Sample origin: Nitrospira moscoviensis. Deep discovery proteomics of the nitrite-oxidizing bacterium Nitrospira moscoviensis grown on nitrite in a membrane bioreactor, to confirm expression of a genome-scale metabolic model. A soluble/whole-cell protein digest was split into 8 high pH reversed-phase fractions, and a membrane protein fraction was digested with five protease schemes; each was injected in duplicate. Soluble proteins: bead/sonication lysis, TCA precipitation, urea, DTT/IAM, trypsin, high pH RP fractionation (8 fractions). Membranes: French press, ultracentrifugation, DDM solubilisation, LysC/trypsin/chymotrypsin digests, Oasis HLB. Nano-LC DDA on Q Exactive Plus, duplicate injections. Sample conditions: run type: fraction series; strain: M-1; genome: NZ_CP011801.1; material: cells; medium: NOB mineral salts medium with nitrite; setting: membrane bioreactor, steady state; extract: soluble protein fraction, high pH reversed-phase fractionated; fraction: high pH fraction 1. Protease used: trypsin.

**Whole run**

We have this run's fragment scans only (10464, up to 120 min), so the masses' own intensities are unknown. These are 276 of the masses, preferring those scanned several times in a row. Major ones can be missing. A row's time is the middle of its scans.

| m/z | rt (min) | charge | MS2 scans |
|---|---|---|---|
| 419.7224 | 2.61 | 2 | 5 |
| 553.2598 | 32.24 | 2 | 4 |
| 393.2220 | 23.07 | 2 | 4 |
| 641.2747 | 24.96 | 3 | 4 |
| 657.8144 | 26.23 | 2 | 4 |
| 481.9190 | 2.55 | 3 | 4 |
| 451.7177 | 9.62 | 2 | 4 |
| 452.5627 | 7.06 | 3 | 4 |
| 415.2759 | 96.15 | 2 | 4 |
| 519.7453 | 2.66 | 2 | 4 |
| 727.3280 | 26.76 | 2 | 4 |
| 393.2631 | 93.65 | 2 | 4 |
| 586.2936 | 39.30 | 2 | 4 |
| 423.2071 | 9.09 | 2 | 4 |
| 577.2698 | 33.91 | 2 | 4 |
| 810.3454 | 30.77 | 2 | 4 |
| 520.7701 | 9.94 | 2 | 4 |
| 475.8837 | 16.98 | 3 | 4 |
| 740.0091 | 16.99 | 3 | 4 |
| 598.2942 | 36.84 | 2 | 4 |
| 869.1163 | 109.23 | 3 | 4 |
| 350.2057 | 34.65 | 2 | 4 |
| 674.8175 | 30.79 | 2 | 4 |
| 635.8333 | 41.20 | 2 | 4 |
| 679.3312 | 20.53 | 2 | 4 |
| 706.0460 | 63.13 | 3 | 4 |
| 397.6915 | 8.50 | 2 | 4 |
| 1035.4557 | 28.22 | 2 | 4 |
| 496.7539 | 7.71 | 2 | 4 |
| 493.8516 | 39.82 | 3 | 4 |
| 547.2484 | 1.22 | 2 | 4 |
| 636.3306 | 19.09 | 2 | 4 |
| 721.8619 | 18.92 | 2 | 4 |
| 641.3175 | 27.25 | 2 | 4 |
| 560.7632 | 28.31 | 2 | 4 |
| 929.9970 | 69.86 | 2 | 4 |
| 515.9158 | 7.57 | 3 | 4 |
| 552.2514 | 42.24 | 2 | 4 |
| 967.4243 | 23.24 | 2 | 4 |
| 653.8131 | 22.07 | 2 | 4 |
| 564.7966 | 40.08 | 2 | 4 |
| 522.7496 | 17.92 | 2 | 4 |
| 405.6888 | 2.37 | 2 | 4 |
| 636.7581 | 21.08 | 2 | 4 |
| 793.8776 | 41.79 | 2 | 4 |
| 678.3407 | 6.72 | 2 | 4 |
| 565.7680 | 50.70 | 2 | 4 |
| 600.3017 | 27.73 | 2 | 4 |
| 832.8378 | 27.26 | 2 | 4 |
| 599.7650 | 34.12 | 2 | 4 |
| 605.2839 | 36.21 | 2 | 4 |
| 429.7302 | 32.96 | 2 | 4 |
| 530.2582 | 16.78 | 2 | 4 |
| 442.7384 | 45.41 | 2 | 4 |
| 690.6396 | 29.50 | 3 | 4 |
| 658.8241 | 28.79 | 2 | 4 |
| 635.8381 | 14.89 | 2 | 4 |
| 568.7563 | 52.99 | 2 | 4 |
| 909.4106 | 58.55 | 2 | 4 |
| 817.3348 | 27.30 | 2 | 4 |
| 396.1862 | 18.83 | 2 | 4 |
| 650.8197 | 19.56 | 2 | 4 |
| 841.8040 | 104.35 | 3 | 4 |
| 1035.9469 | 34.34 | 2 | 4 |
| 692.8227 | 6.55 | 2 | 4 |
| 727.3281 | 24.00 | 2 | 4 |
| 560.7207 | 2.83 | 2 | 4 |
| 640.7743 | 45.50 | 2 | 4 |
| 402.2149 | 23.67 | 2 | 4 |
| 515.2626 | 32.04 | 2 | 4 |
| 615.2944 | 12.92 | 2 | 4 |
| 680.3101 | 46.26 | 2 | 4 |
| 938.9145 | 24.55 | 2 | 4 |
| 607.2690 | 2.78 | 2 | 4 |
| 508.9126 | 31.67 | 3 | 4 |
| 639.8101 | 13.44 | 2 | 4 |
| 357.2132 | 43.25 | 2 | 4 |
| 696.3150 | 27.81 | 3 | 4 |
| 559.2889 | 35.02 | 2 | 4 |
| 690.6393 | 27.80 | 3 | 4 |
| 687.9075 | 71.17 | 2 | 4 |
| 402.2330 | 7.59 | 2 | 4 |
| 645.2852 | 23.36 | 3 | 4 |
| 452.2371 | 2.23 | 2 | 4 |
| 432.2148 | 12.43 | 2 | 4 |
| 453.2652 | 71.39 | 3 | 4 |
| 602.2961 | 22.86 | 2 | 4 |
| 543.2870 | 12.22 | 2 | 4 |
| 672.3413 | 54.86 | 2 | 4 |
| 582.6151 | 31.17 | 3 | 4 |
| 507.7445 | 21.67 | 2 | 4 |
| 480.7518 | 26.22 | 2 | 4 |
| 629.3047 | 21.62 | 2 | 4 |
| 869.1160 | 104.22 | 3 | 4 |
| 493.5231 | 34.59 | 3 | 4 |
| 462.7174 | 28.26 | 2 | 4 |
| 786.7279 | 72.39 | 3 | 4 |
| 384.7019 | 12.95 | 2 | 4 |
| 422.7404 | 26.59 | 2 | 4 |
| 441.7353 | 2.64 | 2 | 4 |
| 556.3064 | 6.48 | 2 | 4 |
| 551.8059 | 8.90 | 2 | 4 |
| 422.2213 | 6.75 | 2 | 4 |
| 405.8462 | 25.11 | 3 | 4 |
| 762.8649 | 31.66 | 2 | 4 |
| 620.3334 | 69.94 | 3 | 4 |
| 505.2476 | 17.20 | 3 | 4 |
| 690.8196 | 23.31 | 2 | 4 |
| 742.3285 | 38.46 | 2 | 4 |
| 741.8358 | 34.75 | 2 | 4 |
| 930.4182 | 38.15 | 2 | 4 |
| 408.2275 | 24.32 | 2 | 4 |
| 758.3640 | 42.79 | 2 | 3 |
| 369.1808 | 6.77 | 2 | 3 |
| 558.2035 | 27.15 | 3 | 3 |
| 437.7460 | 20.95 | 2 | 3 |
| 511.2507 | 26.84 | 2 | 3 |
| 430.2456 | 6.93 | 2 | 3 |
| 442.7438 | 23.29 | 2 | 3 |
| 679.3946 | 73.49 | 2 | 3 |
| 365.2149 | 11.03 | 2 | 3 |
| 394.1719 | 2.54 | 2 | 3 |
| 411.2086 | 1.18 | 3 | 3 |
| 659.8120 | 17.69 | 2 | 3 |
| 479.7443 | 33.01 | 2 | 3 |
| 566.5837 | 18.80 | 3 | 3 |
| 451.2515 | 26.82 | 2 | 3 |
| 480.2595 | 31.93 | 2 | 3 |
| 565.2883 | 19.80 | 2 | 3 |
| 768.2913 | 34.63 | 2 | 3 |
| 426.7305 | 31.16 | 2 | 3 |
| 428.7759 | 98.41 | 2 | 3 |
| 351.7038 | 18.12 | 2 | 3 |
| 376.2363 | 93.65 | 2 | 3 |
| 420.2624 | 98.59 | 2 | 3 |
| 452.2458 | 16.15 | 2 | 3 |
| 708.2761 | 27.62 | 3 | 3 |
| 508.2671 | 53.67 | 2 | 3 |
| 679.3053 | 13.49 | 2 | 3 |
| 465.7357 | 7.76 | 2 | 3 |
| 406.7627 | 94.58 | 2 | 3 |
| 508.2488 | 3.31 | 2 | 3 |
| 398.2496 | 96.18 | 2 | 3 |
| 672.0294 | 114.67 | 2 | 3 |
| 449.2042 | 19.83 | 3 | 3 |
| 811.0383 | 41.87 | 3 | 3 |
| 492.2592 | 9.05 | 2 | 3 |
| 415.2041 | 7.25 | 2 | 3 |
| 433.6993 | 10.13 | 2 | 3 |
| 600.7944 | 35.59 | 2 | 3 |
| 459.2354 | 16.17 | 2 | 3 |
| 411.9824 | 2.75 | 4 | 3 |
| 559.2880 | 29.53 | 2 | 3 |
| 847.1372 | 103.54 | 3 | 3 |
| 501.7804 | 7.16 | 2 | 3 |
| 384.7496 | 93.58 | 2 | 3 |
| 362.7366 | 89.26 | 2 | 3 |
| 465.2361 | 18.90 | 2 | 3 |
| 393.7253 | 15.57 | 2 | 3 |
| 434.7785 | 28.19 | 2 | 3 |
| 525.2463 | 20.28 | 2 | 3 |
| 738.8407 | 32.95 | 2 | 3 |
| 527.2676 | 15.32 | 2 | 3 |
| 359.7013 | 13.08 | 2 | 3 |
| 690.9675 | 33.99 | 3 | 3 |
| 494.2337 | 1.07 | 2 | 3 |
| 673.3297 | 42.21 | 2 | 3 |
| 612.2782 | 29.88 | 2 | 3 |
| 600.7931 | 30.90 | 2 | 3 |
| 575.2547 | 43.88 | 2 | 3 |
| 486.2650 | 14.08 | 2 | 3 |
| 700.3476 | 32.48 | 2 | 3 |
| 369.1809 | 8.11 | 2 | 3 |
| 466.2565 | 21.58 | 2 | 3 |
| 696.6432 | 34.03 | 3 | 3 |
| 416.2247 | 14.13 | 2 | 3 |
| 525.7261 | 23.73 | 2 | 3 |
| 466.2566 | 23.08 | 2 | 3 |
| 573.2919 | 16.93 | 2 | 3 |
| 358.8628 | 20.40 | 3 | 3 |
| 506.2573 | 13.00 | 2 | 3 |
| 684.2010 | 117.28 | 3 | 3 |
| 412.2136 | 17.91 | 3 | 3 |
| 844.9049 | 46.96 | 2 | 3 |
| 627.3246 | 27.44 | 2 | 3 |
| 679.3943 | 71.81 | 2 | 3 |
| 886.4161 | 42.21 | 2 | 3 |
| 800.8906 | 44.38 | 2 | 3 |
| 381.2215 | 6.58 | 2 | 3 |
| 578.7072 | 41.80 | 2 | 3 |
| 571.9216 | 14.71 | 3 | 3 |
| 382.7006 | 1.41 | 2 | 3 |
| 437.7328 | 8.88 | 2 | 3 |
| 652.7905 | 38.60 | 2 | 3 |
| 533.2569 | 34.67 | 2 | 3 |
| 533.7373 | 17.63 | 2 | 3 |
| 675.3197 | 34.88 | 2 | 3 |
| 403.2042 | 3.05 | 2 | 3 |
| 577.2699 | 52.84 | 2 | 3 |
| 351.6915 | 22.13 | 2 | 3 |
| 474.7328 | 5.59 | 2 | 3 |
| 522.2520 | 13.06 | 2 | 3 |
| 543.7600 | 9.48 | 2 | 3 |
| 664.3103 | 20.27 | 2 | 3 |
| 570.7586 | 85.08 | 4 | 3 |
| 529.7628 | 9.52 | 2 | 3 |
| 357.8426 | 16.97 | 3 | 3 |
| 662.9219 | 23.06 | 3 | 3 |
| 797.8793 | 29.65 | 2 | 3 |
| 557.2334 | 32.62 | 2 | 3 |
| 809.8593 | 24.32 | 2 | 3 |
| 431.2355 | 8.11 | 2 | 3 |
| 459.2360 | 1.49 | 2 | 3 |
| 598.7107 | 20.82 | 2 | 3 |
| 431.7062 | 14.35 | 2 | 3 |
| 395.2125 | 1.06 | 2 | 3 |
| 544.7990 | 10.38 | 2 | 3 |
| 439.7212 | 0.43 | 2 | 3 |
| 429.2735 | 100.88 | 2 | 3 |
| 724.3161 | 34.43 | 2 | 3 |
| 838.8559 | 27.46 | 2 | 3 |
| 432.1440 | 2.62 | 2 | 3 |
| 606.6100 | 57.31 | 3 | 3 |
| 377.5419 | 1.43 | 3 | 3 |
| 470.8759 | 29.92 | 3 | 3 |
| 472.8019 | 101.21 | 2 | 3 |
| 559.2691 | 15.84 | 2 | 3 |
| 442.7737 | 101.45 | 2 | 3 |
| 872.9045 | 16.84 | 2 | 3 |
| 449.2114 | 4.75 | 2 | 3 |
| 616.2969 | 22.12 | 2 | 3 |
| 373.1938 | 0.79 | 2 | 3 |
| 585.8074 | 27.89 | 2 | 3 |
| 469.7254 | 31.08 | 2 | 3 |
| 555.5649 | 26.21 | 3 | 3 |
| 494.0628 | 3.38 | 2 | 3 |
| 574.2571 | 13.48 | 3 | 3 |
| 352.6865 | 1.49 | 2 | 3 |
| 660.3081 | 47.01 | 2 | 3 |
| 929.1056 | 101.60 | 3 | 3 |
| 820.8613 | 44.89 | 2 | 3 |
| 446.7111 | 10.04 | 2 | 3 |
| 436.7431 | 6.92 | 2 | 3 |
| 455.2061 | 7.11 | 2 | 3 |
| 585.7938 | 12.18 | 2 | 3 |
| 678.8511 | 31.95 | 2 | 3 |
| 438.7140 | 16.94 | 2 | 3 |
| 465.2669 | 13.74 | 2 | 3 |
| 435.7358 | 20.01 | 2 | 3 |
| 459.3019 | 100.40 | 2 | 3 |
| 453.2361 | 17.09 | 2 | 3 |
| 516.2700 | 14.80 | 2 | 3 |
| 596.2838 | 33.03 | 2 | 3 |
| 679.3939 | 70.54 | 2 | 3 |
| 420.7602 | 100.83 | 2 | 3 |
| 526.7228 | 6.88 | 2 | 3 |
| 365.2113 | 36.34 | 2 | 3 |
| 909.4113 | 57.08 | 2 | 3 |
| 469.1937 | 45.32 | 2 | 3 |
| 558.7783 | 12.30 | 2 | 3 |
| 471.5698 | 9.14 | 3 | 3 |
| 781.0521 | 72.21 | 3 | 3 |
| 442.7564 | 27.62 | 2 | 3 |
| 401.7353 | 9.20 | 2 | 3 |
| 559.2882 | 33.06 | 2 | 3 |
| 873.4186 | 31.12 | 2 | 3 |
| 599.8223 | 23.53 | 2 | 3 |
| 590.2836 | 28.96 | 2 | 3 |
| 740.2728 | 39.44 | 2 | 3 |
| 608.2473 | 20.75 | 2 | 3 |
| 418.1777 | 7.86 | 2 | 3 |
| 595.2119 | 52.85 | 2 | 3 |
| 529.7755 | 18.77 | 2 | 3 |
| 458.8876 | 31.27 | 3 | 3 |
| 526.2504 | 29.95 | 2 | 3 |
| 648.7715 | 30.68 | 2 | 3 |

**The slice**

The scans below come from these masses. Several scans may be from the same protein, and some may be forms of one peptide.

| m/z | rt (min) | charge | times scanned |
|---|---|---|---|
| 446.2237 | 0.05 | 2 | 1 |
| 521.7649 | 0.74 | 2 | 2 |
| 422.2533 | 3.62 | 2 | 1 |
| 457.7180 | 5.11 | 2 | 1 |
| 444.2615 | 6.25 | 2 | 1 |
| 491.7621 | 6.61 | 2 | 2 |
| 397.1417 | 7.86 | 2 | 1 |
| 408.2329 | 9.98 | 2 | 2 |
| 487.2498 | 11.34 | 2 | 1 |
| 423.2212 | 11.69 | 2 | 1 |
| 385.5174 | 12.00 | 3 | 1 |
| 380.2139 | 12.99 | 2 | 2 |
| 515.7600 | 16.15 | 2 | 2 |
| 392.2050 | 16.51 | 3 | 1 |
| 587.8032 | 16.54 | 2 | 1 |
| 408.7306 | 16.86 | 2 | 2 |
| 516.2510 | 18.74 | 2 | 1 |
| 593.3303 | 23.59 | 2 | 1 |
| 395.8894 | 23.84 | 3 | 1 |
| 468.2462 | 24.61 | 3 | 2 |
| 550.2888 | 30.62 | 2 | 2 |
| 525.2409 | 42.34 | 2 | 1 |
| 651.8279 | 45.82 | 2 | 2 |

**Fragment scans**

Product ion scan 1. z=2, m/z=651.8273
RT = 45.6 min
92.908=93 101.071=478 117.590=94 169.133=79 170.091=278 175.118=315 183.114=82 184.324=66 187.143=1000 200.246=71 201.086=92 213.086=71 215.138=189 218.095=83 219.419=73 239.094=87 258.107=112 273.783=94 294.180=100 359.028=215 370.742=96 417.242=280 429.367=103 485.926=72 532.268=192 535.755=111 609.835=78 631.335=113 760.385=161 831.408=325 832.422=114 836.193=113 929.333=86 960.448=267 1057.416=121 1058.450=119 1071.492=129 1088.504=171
Annotation: y1 +R 175.118, y3 +LE 417.242, y4 +D 532.268, y5 +V 631.335, y6 +E 760.385, y7 +A 831.408, y8 +E 960.448, y9 +Q 1088.504, b2 +TL 215.138, y9-17 1071.492, y9-18^2 535.755, a2 187.143, internal EA 201.086, internal QE 258.107, immonium Q 101.071
First choice: TLQEAEVDLER
Certainty: 99%
Not ruled out: n/a
Protein: Lipopolysaccharide assembly protein A domain-containing protein (NITMOv2_4473, A0A0K2GJP5)

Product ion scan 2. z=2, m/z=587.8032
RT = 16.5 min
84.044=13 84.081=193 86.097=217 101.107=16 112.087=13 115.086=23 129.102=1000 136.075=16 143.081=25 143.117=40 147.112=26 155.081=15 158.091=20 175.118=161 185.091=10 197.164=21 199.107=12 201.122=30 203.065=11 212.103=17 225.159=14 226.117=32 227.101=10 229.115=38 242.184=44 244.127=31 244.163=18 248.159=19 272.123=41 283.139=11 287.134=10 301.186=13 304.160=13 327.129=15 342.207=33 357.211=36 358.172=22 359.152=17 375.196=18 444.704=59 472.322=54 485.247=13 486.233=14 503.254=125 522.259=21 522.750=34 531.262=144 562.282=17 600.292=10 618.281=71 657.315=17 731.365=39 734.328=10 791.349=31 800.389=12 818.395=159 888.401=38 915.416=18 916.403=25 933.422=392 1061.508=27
Annotation: y1 +R 175.118, y2 +E 304.160, y3 +A 375.196, y4 +Q 503.254, y5 +D 618.281, y6 +L 731.365, y7 +S 818.395, y8 +D 933.422, y9 +K 1061.508, y9^2 531.262, b2 +IK 242.184, b3 +D 357.211, y1-17 158.091, y2-17 287.134, y3-17 358.172, y4-18 485.247, y4-17 486.233, y7-18 800.389, y8-18 915.416, y8-17 916.403, y9-18^2 522.259, y9-17^2 522.750, b2-17 225.159, internal SL 201.122, internal DS 203.065, internal KD 244.127, immonium E-18 84.044, immonium K-17 84.081, immonium L/I 86.097, immonium K 101.107, immonium R-17 112.087
First choice: IKDSLDQAER
Certainty: 99%
Not ruled out: n/a
Protein: ATP synthase subunit b (atpF, A0A0K2GI75)

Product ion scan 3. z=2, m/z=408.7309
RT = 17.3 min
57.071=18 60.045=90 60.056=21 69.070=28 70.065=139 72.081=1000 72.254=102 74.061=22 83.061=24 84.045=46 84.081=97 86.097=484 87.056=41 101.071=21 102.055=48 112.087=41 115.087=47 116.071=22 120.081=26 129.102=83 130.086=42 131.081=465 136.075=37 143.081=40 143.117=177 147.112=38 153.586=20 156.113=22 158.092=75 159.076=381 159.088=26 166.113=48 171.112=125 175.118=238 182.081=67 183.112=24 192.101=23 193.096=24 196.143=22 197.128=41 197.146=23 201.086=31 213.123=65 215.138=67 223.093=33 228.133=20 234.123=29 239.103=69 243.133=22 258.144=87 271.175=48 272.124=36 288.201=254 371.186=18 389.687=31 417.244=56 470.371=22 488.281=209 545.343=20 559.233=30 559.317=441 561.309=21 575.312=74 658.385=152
Annotation: y1 +R 175.118, y2 +L 288.201, y3 +E 417.244, y4 +A 488.281, y5 +A 559.317, y6 +V 658.385, b2 +SA 159.076, b3 +V 258.144, y1-17 158.092, y2-17 271.175, a1 60.045, a2 131.081, internal AA-28 115.087, internal AA 143.081, internal AV-28 143.117, internal AV 171.112, internal AE 201.086, internal EL-28 215.138, internal EL 243.133, internal AAE 272.124, immonium V 72.081, immonium E-18 84.045, immonium L/I 86.097, immonium E 102.055, immonium R-17 112.087
First choice: SAVAAELR
Certainty: 99%
Not ruled out: n/a
Protein: uroporphyrinogen-III C-methyltransferase (cobA, A0A0K2GAM7)

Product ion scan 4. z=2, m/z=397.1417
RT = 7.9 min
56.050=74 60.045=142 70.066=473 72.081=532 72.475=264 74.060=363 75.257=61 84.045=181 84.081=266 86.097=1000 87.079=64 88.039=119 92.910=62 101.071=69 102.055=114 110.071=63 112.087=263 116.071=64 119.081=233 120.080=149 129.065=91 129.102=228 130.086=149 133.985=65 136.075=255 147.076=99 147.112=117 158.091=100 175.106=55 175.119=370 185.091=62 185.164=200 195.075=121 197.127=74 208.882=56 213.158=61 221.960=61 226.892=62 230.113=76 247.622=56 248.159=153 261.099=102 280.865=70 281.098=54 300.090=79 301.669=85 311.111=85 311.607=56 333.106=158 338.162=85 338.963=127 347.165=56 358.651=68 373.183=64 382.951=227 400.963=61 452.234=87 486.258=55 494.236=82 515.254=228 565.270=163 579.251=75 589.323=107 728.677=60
Annotation: nothing assigned
First choice: unidentified

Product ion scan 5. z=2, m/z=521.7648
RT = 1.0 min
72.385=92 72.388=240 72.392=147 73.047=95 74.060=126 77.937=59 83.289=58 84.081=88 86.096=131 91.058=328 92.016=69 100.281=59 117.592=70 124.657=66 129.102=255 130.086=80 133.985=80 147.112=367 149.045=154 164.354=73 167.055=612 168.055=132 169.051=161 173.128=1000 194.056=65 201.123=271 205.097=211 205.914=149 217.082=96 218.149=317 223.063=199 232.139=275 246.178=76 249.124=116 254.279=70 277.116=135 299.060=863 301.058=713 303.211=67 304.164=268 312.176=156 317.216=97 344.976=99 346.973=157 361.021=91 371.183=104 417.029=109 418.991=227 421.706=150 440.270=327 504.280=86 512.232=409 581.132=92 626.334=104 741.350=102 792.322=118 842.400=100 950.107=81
Annotation: y1 +K 147.112, y2 +R 303.211, y3 +H 440.270, y5 +AD 626.334, y6 +D 741.350, y6^2 371.183, y7 +T 842.400, y7^2 421.706, b2 +SL 201.123, y1-18 129.102, y1-17 130.086, a2 173.128, immonium T 74.060, immonium K-17 84.081, immonium L/I 86.096
First choice: SLTDADHRK
Certainty: 99%
Not ruled out: n/a
Protein: ATP synthase subunit b (atpF, A0A0K2GI75)

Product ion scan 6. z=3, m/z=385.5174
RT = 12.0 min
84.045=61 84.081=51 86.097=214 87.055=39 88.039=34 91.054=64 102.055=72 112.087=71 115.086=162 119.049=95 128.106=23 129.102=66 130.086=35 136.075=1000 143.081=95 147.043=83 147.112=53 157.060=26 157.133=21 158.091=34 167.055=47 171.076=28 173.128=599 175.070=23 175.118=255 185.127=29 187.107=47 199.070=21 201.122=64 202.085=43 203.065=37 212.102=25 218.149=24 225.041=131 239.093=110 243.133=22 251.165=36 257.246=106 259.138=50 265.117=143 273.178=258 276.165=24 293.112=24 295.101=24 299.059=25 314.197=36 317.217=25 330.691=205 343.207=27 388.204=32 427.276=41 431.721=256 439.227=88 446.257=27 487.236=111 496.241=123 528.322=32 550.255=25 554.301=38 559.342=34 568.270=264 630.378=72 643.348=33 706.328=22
Annotation: y1 +R 175.118, y4^2 +TIR 273.178, y5^2 +D 330.691, y6^2 +D 388.204, y6^3 259.138, y7^2 +S 431.721, y8^2 +E 496.241, b2 +YE 293.112, y1-17 158.091, y3-17 427.276, y4-17 528.322, y5-17 643.348, y8-18^2 487.236, a2 265.117, internal SD-28 175.070, internal SD 203.065, immonium E-18 84.045, immonium L/I 86.097, immonium D 88.039, immonium E 102.055, immonium R-17 112.087, immonium Y 136.075
First choice: YESDDTIRR
Certainty: 99%
Not ruled out: n/a
Protein: Uncharacterized protein (NITMOv2_4865, A0A0K2GJV2)

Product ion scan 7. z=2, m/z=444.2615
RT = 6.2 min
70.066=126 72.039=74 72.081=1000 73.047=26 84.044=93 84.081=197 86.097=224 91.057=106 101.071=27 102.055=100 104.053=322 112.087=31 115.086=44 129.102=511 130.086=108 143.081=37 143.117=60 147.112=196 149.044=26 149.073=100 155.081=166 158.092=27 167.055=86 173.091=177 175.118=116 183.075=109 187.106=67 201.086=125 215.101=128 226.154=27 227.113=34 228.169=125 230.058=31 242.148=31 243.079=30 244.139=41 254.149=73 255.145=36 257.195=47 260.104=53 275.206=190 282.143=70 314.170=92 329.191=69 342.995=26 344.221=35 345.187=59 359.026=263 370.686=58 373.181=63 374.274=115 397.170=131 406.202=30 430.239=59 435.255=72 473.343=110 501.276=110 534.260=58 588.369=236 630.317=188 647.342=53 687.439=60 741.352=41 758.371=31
Annotation: y1 +K 147.112, y2 +K 275.206, y3 +V 374.274, y4 +V 473.343, y5 +D 588.369, y6 +V 687.439, y6^2 344.221, b2 +EA 201.086, y1-18 129.102, y1-17 130.086, y2-18 257.195, b2-18 183.075, b3-18 282.143, b4-18 397.170, a1 102.055, a2 173.091, p-18^2 435.255, internal VDV 314.170, immonium V 72.081, immonium E-18 84.044, immonium K-17 84.081
First choice: EAVDVVKK
Certainty: 99%
Not ruled out: n/a
Protein: Large ribosomal subunit protein uL1 (rplA, A0A0K2G9K8)
Further peaks fit a co-eluting peptide: MQEATGPR/2 at m/z 445.21, with y1 175.118, b2 260.104, y3 329.191, y4 430.239, y5 501.276, y6 630.317, y7 758.371

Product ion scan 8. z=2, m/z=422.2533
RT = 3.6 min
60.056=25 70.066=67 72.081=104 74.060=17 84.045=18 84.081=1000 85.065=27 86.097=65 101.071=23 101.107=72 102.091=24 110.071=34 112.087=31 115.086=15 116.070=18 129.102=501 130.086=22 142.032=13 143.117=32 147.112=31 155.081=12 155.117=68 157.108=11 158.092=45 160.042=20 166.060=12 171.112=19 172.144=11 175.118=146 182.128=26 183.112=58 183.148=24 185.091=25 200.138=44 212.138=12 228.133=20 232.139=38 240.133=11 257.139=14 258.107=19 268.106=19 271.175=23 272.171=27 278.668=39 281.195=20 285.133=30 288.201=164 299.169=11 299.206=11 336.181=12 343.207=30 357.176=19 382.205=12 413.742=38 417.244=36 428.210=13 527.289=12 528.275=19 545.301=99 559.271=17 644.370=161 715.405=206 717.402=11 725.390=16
Annotation: y1 +R 175.118, y2 +I 288.201, y3 +E 417.244, y4 +Q 545.301, y5 +V 644.370, y6 +A 715.405, b2 +KA 200.138, b3 +V 299.206, y1-18 157.108, y1-17 158.092, y2-17 271.175, y4-18 527.289, y4-17 528.275, b2-18 182.128, b2-17 183.112, b3-18 281.195, a1 101.107, a2 172.144, p-17^2 413.742, internal AVQ 299.169, internal VQE 357.176, internal AVQE 428.210, immonium V 72.081, immonium E-18 84.045, immonium K-17 84.081, immonium L/I 86.097, immonium Q 101.071, immonium R-17 112.087
First choice: KAVQEIR
Certainty: 99%
Not ruled out: n/a
Protein: ATP synthase subunit b (atpF, A0A0K2GI75)

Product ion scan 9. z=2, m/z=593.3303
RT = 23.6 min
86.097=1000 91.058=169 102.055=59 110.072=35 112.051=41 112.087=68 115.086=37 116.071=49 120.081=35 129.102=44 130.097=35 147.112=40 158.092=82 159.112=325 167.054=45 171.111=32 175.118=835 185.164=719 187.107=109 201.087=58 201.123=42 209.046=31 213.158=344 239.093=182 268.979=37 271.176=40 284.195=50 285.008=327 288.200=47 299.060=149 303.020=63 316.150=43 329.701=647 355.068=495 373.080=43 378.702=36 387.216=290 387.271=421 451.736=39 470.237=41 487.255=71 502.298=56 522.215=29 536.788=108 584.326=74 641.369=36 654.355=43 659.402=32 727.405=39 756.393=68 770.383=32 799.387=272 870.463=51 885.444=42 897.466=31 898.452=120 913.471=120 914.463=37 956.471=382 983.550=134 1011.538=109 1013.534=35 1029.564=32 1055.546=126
Annotation: y1 +R 175.118, y2 +I 288.200, y3 +V 387.271, y4 +D 502.298, y5^2 +R 329.701, y6^2 +D 387.216, y7^2 +E 451.736, y8^2 +A 487.255, y9^2 +V 536.788, b2 +IV 213.158, b3 +A 284.195, b7 799.387, b8 +V 898.452, b9 +I 1011.538, y1-17 158.092, y2-17 271.176, y5-17 641.369, y6-17 756.393, y6-17^2 378.702, y7-17 885.444, y8-17 956.471, y9-17 1055.546, a2 185.164, a8 870.463, a9 983.550, p-18^2 584.326, internal VA 171.111, internal AE 201.087, immonium L/I 86.097, immonium E 102.055, immonium R-17 112.087
First choice: IVAEDRDVIR
Certainty: 99%
Not ruled out: n/a
Protein: Uncharacterized protein (NITMOv2_2413, A0A0K2GD02)

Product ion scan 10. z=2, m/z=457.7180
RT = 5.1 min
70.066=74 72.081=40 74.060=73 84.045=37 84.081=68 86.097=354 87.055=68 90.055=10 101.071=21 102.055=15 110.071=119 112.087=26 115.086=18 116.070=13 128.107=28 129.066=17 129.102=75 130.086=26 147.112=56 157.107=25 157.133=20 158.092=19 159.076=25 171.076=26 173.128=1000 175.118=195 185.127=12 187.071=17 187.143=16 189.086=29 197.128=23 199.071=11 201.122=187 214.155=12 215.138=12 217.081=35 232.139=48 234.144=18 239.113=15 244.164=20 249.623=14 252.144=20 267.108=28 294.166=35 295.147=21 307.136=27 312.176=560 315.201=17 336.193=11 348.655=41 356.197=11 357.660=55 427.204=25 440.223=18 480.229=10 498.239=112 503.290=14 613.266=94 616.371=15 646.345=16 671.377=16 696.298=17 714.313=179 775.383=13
Relative to scan 5, the neutral mass is about 128.09 Da lighter. The peaks in common include that scan's b2. Shifted by that mass, divided by the ion's charge: scan 5's y2 to 175.118 (y1 here), y3 to 312.176 (y2 here), y5 to 498.239 (y4 here), y6 to 613.266 (y5 here), y6^2 to 307.136 (y5^2 here).
Annotation: y1 +R 175.118, y2 +H 312.176, y3 +D 427.204, y4 +A 498.239, y4^2 249.623, y5 +D 613.266, y5^2 307.136, y6 +T 714.313, y6^2 357.660, b2 +SL 201.122, y1-18 157.107, y1-17 158.092, y2-18 294.166, y2-17 295.147, y4-18 480.229, y6-18 696.298, y6-18^2 348.655, a2 173.128, internal DA-28 159.076, internal DA 187.071, internal LT-28 187.143, internal TD-28 189.086, internal LT-18 197.128, internal TD-18 199.071, internal LT 215.138, internal TD 217.081, immonium T 74.060, immonium L/I 86.097, immonium H 110.071, immonium R-17 112.087
First choice: SLTDADHR
Certainty: 99%
Not ruled out: n/a
Protein: ATP synthase subunit b (atpF, A0A0K2GI75)

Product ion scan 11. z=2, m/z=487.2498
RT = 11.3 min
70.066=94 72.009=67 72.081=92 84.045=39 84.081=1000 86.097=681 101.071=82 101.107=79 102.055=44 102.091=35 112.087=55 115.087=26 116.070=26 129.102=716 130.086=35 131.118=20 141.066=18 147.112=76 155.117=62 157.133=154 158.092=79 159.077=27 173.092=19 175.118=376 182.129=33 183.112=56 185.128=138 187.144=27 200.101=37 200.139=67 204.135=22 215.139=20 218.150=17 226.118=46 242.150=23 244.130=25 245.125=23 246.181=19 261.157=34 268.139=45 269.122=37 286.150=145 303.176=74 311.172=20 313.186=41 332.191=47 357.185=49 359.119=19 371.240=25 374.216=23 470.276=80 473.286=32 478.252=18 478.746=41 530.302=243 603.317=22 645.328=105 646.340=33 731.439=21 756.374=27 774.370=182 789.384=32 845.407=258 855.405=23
Annotation: y1 +K 147.112, y2 +N 261.157, y3 +A 332.191, y6 +GDV 603.317, y8 +AN(deam) 789.384, b2 +IA 185.128, y1-18 129.102, y1-17 130.086, y2-17 244.130, a2 157.133, p-18^2 478.252, p-17^2 478.746, internal AN(deam)GD 359.119, immonium V 72.081, immonium K-17 84.081, immonium L/I 86.097, immonium K 101.107
First choice: IAAN(deam)GDVANK
Certainty: 50%
Not ruled out: n/a
Protein: Methylthioribose-1-phosphate isomerase (mtnA, A0A0K2GCA0), if the peptide is right

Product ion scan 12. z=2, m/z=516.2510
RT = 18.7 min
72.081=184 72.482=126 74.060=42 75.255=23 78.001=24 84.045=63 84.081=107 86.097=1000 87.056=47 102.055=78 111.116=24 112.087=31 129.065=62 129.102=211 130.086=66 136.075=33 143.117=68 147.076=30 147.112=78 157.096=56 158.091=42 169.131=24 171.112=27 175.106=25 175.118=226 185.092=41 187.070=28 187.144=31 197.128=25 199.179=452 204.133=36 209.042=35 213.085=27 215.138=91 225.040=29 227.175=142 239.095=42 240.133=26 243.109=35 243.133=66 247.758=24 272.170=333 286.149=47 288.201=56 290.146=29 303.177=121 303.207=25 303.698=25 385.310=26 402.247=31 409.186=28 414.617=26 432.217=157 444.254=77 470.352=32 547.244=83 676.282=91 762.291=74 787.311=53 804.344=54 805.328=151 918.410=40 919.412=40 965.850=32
Annotation: y1 +R 175.118, y2 +Q 303.177, y3 +E 432.217, y4 +N(deam) 547.244, y5 +E 676.282, y6 +E 805.328, y7 +L 918.410, b2 +LL 227.175, y1-17 158.091, y2-17 286.149, y6-18 787.311, a2 199.179, internal LE-28 215.138, internal LE 243.133, immonium E-18 84.045, immonium L/I 86.097, immonium E 102.055, immonium R-17 112.087, y7+i 919.412
First choice: LLEEN(deam)EQR
Certainty: 99%
Not ruled out: n/a
Protein: ATP synthase subunit b (atpF, A0A0K2GI75)

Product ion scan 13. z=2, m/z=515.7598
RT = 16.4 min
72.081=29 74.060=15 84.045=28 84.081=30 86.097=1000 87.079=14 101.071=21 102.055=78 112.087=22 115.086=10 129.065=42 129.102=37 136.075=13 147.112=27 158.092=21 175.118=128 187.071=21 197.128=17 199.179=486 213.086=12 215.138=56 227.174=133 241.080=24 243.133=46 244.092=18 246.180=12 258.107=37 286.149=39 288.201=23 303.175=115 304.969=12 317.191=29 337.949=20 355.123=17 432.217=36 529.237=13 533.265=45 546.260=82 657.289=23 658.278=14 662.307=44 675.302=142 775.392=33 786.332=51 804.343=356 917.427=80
Relative to scan 12, the neutral mass is about 0.98 Da lighter. Shared peaks include scan 12's b2, y1, y2 and y3. Moved by the same mass: that scan's y4 to 546.260, y5 to 675.302, y6 to 804.343, y7 to 917.427.
Annotation: y1 +R 175.118, y2 +Q 303.175, y3 +E 432.217, y4 +N 546.260, y5 +E 675.302, y6 +E 804.343, y7 +L 917.427, b2 +LL 227.174, y1-17 158.092, y2-17 286.149, y4-17 529.237, y5-18 657.289, y5-17 658.278, y6-18 786.332, a2 199.179, internal LE-28 215.138, internal LE 243.133, internal EN 244.092, immonium E-18 84.045, immonium L/I 86.097, immonium Q 101.071, immonium E 102.055, immonium R-17 112.087
First choice: LLEENEQR
Certainty: 99%
Not ruled out: n/a
Protein: ATP synthase subunit b (atpF, A0A0K2GI75)
Further peaks fit a co-eluting peptide: AGELETDAAR/2 at m/z 516.75, with b2 129.065, b3 258.107, y3 317.191, y5 533.265, y6 662.307, y7 775.392

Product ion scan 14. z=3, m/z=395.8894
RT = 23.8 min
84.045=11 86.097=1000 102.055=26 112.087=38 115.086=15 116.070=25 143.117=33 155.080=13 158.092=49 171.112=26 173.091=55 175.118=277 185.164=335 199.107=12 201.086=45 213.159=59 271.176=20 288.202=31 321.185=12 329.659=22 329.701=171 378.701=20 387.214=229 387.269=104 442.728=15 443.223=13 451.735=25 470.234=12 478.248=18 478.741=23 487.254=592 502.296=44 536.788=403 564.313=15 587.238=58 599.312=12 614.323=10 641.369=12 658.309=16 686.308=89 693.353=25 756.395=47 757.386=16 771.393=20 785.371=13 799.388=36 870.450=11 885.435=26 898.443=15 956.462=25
Same neutral mass as scan 9, at another charge and at about the same time. The peaks in common include that scan's y2, y3, y4, y5^2, y6^2, y7^2, y8^2 and y9^2.
Annotation: y1 +R 175.118, y2 +I 288.202, y3 +V 387.269, y4 +D 502.296, y5^2 +R 329.701, y6^2 +D 387.214, y7^2 +E 451.735, y8^2 +A 487.254, y9^2 +V 536.788, b2 +IV 213.159, b7 799.388, y1-17 158.092, y2-17 271.176, y5-17 641.369, y5-17^2 321.185, y6-17 756.395, y6-17^2 378.701, y7-17 885.435, y7-18^2 442.728, y7-17^2 443.223, y8-18^2 478.248, y8-17^2 478.741, a2 185.164, a7 771.393, internal VA-28 143.117, internal VA 171.112, internal AE-28 173.091, internal AE 201.086, immonium E-18 84.045, immonium L/I 86.097, immonium E 102.055, immonium R-17 112.087
First choice: IVAEDRDVIR
Certainty: 99%
Not ruled out: n/a
Protein: Uncharacterized protein (NITMOv2_2413, A0A0K2GD02)

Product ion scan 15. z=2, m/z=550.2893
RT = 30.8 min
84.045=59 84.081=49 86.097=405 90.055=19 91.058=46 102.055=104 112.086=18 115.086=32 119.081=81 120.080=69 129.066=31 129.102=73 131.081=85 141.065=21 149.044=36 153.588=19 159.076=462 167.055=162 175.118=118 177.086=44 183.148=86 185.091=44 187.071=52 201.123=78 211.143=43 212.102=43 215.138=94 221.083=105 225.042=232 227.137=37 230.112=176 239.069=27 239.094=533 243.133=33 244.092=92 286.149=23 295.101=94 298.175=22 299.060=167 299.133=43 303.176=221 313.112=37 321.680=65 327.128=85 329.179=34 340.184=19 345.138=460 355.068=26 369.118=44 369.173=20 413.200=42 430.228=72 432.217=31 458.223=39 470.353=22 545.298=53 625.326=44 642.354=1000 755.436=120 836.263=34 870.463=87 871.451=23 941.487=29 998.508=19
Annotation: y1 +R 175.118, y2 +Q 303.176, y3 +E 432.217, y4 +I 545.298, y5 +P 642.354, y5^2 321.680, y6 +I 755.436, y7 +D 870.463, b2 +TG 159.076, b3 +A 230.112, b4 +D 345.138, b5 +I 458.223, y2-17 286.149, y5-17 625.326, b2-18 141.065, b3-18 212.102, b4-18 327.128, a2 131.081, a5 430.228, internal GA 129.066, internal IP-28 183.148, internal AD 187.071, internal IP 211.143, internal IE-28 215.138, internal IE 243.133, internal GAD 244.092, internal PIE 340.184, immonium E-18 84.045, immonium L/I 86.097, immonium E 102.055, immonium R-17 112.086
First choice: TGADIPIEQR
Certainty: 99%
Not ruled out: n/a
Protein: Methylthioribose-1-phosphate isomerase (mtnA, A0A0K2GCA0)

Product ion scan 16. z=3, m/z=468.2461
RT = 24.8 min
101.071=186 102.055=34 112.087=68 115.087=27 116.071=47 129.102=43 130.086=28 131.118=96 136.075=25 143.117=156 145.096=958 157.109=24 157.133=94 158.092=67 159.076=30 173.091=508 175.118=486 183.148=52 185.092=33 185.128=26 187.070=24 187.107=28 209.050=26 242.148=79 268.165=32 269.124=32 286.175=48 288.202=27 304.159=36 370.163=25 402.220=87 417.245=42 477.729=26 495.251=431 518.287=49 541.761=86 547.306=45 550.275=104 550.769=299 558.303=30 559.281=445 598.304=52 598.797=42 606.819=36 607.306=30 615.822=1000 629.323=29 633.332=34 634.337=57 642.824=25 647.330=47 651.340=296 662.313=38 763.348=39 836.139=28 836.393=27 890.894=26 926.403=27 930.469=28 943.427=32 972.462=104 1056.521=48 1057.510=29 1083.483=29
Annotation: y1 +R 175.118, y2 +E 304.159, y3 +L 417.245, y4 +T 518.287, y5 +E 647.330, y6^2 +R 402.220, y8^2 +GE 495.251, y9^2 +Q 559.281, y10^2 +L 615.822, y11^2 +A 651.340, b2 +TA 173.091, b3 +L 286.175, y1-18 157.109, y1-17 158.092, y5-18 629.323, y8-17 972.462, y9-18^2 550.275, y9-17^2 550.769, y10-18^2 606.819, y10-17^2 607.306, y11-17^2 642.824, b3-18 268.165, a2 145.096, internal AL-28 157.133, internal GE-28 159.076, internal AL 185.128, internal GE 187.070, internal LQ 242.148, immonium Q 101.071, immonium E 102.055, immonium R-17 112.087
First choice: TALQGERETLER
Certainty: 99%
Not ruled out: n/a
Protein: Co-chaperone protein HscB (Hsc20) (hscB, A0A0K2GIA3)

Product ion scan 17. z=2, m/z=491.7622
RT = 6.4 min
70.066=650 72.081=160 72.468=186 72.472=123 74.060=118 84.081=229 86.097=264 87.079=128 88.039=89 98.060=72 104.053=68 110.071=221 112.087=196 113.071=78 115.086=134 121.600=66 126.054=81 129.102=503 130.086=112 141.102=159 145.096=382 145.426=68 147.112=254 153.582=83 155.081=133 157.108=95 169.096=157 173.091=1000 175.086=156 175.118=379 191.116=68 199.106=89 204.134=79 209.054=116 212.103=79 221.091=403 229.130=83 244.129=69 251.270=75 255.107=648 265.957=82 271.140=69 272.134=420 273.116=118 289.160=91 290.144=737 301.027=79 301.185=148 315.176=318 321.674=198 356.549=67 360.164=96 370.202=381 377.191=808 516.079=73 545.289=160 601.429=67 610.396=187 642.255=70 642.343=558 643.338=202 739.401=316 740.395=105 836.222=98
Annotation: y1 +K 147.112, y5 545.289, y6 +P 642.343, y6^2 321.674, y7 +P 739.401, y7^2 370.202, b2 +TA 173.091, b3 +A 244.129, y1-18 129.102, y1-17 130.086, y3-18 301.185, b2-18 155.081, a1 74.060, a2 145.096, immonium P 70.066, immonium K-17 84.081
First choice: TAAPPPETAK
Certainty: 80%
Not ruled out: n/a
Protein: Mercuric transport protein MerT (NITMOv2_4203, A0A0K2GHY6), if the peptide is right

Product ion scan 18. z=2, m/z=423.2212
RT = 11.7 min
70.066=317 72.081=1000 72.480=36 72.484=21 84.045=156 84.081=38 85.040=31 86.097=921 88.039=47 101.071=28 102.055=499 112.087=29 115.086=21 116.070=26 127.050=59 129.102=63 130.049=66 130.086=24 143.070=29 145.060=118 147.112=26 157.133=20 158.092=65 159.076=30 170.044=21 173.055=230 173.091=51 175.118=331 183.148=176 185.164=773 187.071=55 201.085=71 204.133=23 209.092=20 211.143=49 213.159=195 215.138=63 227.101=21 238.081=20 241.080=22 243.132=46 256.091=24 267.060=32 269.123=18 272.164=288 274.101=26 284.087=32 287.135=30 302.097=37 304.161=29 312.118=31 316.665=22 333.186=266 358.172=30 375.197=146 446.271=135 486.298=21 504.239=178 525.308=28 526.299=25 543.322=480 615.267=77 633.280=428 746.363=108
Annotation: y1 +R 175.118, y2 +E 304.161, y3 +A 375.197, y4 +E 504.239, y5 +E 633.280, y6 +L 746.363, b2 +VL 213.159, y1-17 158.092, y2-17 287.135, y3-17 358.172, y5-18 615.267, a2 185.164, internal EA-28 173.091, internal EA 201.085, internal LE-28 215.138, internal LE 243.132, immonium V 72.081, immonium E-18 84.045, immonium L/I 86.097, immonium E 102.055, immonium R-17 112.087
First choice: VLEEAER
Certainty: 95%
Not ruled out: n/a
Protein: Exodeoxyribonuclease 7 small subunit (xseB, A0A0K2GIV3)

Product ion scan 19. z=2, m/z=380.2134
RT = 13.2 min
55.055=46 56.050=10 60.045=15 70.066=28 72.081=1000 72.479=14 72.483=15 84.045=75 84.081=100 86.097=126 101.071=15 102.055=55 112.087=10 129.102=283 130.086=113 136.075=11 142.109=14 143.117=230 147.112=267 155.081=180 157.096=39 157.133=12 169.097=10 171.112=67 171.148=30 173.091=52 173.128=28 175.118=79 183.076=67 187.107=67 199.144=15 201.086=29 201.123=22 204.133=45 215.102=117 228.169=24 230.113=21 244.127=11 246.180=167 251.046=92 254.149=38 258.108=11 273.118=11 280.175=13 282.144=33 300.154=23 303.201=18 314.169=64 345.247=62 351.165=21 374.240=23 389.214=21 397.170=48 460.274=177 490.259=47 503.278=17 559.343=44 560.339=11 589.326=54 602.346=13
Compared with scan 7, the neutral mass is about 128.10 Da lighter. Shared peaks include that scan's b2 and y1. Moved by the same mass, divided by the ion's charge: that scan's y3 to 246.180 (y2 here), y4 to 345.247 (y3 here), y5 to 460.274 (y4 here), y6 to 559.343 (y5 here), y6^2 to 280.175 (y5^2 here).
Annotation: y1 +K 147.112, y2 +V 246.180, y3 +V 345.247, y4 +D 460.274, y5 +V 559.343, y5^2 280.175, b2 +EA 201.086, b3 +V 300.154, y1-18 129.102, y1-17 130.086, y2-18 228.169, b2-18 183.076, b3-18 282.144, b4-18 397.170, a1 102.055, a2 173.091, internal AV-28 143.117, internal AV 171.112, internal VV-28 171.148, internal VD-28 187.107, internal VV 199.144, internal VD 215.102, internal VDV 314.169, immonium V 72.081, immonium E-18 84.045, immonium K-17 84.081
First choice: EAVDVVK
Certainty: 98%
Not ruled out: n/a
Protein: Large ribosomal subunit protein uL1 (rplA, A0A0K2G9K8)

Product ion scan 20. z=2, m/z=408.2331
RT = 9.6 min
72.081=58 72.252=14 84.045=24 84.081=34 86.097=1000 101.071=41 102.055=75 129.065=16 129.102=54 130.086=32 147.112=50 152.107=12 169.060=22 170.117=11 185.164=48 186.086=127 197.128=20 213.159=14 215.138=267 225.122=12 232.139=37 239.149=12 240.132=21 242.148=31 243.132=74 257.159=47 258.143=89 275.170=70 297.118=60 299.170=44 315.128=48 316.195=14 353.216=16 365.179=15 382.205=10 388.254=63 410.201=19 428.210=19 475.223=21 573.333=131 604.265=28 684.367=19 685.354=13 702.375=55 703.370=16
Annotation: y1 +K 147.112, y2 +Q 275.170, y3 +L 388.254, y5 +GQ 573.333, y6 +E 702.375, b2 +LE 243.132, b4 +GQ 428.210, y1-18 129.102, y1-17 130.086, y2-18 257.159, y2-17 258.143, y6-18 684.367, y6-17 685.354, b2-18 225.122, b4-18 410.201, a2 215.138, internal GQ 186.086, internal QL 242.148, internal EGQ-18 297.118, internal GQL 299.170, internal EGQ 315.128, immonium E-18 84.045, immonium K-17 84.081, immonium L/I 86.097, immonium Q 101.071, immonium E 102.055
First choice: LEGQLQK
Certainty: 98%
Not ruled out: n/a
Protein: Uncharacterized protein (NITMOv2_2413, A0A0K2GD02)

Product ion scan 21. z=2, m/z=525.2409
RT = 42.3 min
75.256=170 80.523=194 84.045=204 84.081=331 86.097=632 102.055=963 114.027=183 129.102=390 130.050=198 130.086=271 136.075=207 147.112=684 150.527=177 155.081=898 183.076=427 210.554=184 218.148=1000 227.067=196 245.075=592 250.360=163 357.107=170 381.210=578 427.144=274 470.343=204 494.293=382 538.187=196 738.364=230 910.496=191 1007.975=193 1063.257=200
Annotation: y1 +K 147.112, y2 +A 218.148, y3 +Y 381.210, y4 +L 494.293, y6 +DE 738.364, b2 +(pyro)-QA 183.076, b4 +ED 427.144, y1-18 129.102, y1-17 130.086, a1 84.045, a2 155.081, internal ED-18 227.067, internal ED 245.075, immonium K-17 84.081, immonium L/I 86.097, immonium E 102.055, immonium Y 136.075
First choice: (pyro)-QAEDELYAK
Certainty: 99%
Not ruled out: n/a
Protein: Predicted 3'-5' exonuclease PolB-like domain-containing protein (NITMOv2_2313, A0A0K2GCQ3)

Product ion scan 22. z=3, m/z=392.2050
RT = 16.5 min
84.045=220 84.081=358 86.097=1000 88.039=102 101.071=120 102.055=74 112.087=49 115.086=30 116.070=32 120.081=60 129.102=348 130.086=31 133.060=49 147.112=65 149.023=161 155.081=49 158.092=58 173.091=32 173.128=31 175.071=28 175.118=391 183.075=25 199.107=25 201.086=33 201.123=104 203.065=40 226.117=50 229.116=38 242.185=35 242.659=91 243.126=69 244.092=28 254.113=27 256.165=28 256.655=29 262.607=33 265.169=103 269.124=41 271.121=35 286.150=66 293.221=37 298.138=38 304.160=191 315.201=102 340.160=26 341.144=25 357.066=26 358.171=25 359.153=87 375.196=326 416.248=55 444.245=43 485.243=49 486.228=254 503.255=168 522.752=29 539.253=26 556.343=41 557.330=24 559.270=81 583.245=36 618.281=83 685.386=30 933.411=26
Same neutral mass as scan 2, in a different charge state and at about the same time. The peaks in common include scan 2's b2, y1, y2, y3, y4 and y5.
Annotation: y1 +R 175.118, y2 +E 304.160, y3 +A 375.196, y4 +Q 503.255, y5 +D 618.281, b2 +IK 242.185, b4 +DS 444.245, b5 +L 557.330, y1-17 158.092, y2-18 286.150, y3-17 358.171, y4-18 485.243, y4-17 486.228, y4-18^2 243.126, y9-17^2 522.752, a4 416.248, internal AE-28 173.091, internal SL-28 173.128, internal DS-28 175.071, internal AE-18 183.075, internal AE 201.086, internal SL 201.123, internal DS 203.065, internal LD 229.116, internal DQ 244.092, immonium E-18 84.045, immonium K-17 84.081, immonium L/I 86.097, immonium D 88.039, immonium Q 101.071, immonium E 102.055, immonium R-17 112.087
First choice: IKDSLDQAER
Certainty: 98%
Not ruled out: n/a
Protein: ATP synthase subunit b (atpF, A0A0K2GI75)

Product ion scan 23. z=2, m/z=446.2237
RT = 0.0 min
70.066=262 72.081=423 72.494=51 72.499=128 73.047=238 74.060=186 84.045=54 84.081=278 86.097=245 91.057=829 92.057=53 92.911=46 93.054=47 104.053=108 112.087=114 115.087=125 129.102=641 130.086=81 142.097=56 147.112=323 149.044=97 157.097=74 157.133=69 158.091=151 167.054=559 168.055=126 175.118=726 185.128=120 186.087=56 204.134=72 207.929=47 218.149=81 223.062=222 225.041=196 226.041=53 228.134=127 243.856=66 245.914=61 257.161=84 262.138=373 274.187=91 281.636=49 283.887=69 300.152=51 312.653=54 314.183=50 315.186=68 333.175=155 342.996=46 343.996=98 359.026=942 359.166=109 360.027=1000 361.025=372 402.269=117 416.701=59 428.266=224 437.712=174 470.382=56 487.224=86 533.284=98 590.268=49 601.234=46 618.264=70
Annotation: y1 +R 175.118, y2 +V 274.187, y4 +QM 533.284, b3 +RSD 359.166, b4 +Q 487.224, b5 +M 618.264, y1-17 158.091, y2-17 257.161, b5-17 601.234, a5 590.268, p-17^2 437.712, immonium V 72.081, immonium Q-17 84.045, immonium M 104.053, immonium R-17 112.087
First choice: RSDQMVR
Certainty: 95%
Not ruled out: n/a
Protein: Large ribosomal subunit protein uL1 (rplA, A0A0K2G9K8)

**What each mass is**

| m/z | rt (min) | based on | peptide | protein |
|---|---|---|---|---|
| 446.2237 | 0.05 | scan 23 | RSDQMVR | rplA |
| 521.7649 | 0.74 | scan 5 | SLTDADHRK | atpF |
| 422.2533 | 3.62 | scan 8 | KAVQEIR | atpF |
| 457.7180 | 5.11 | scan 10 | SLTDADHR | atpF |
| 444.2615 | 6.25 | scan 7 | EAVDVVKK | rplA |
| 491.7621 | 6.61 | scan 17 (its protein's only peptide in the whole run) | TAAPPPETAK (uncertain) | Mercuric transport protein MerT (A0A0K2GHY6), if the peptide is right (rests on one peptide) |
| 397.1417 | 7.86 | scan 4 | unlabelled | - |
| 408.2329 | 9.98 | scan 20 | LEGQLQK | Uncharacterized protein (A0A0K2GD02) |
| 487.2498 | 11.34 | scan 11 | IAAN(deam)GDVANK (uncertain) | mtnA, if the peptide is right |
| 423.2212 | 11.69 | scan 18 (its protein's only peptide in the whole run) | VLEEAER | xseB (rests on one peptide) |
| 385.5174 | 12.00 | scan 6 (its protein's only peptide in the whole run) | YESDDTIRR | Uncharacterized protein (A0A0K2GJV2) (rests on one peptide) |
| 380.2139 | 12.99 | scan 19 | EAVDVVK | rplA |
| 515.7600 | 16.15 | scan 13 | LLEENEQR | atpF |
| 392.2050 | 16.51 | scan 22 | IKDSLDQAER | atpF |
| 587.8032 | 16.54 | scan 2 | IKDSLDQAER | atpF |
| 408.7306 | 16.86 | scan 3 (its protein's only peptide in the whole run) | SAVAAELR | cobA (rests on one peptide) |
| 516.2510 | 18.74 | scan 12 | LLEEN(deam)EQR | atpF |
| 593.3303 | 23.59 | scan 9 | IVAEDRDVIR | Uncharacterized protein (A0A0K2GD02) |
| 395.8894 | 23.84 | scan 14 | IVAEDRDVIR | Uncharacterized protein (A0A0K2GD02) |
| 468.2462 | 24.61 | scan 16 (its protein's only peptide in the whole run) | TALQGERETLER | hscB (rests on one peptide) |
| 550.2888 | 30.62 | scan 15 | TGADIPIEQR | mtnA |
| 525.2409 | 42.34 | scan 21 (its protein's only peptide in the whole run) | (pyro)-QAEDELYAK | Predicted 3'-5' exonuclease PolB-like domain-containing protein (A0A0K2GCQ3) (rests on one peptide) |
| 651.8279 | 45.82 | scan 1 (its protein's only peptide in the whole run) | TLQEAEVDLER | Lipopolysaccharide assembly protein A domain-containing protein (A0A0K2GJP5) (rests on one peptide) |

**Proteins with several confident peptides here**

- Scans 2, 5, 8, 10, 12, 13 and 22: 5 peptides of ATP synthase subunit b (atpF, A0A0K2GI75). These scans cover residues 46-55, 92-99, 121-127 and 145-153 of its 168 residues.
- Scans 7, 19 and 23: 3 peptides of Large ribosomal subunit protein uL1 (rplA, A0A0K2G9K8). These scans cover residues 21-28 and 50-56 of its 230 residues.
- Scans 9, 14 and 20: 2 peptides of Uncharacterized protein (NITMOv2_2413, A0A0K2GD02). These scans cover residues 39-45 and 63-72 of its 100 residues.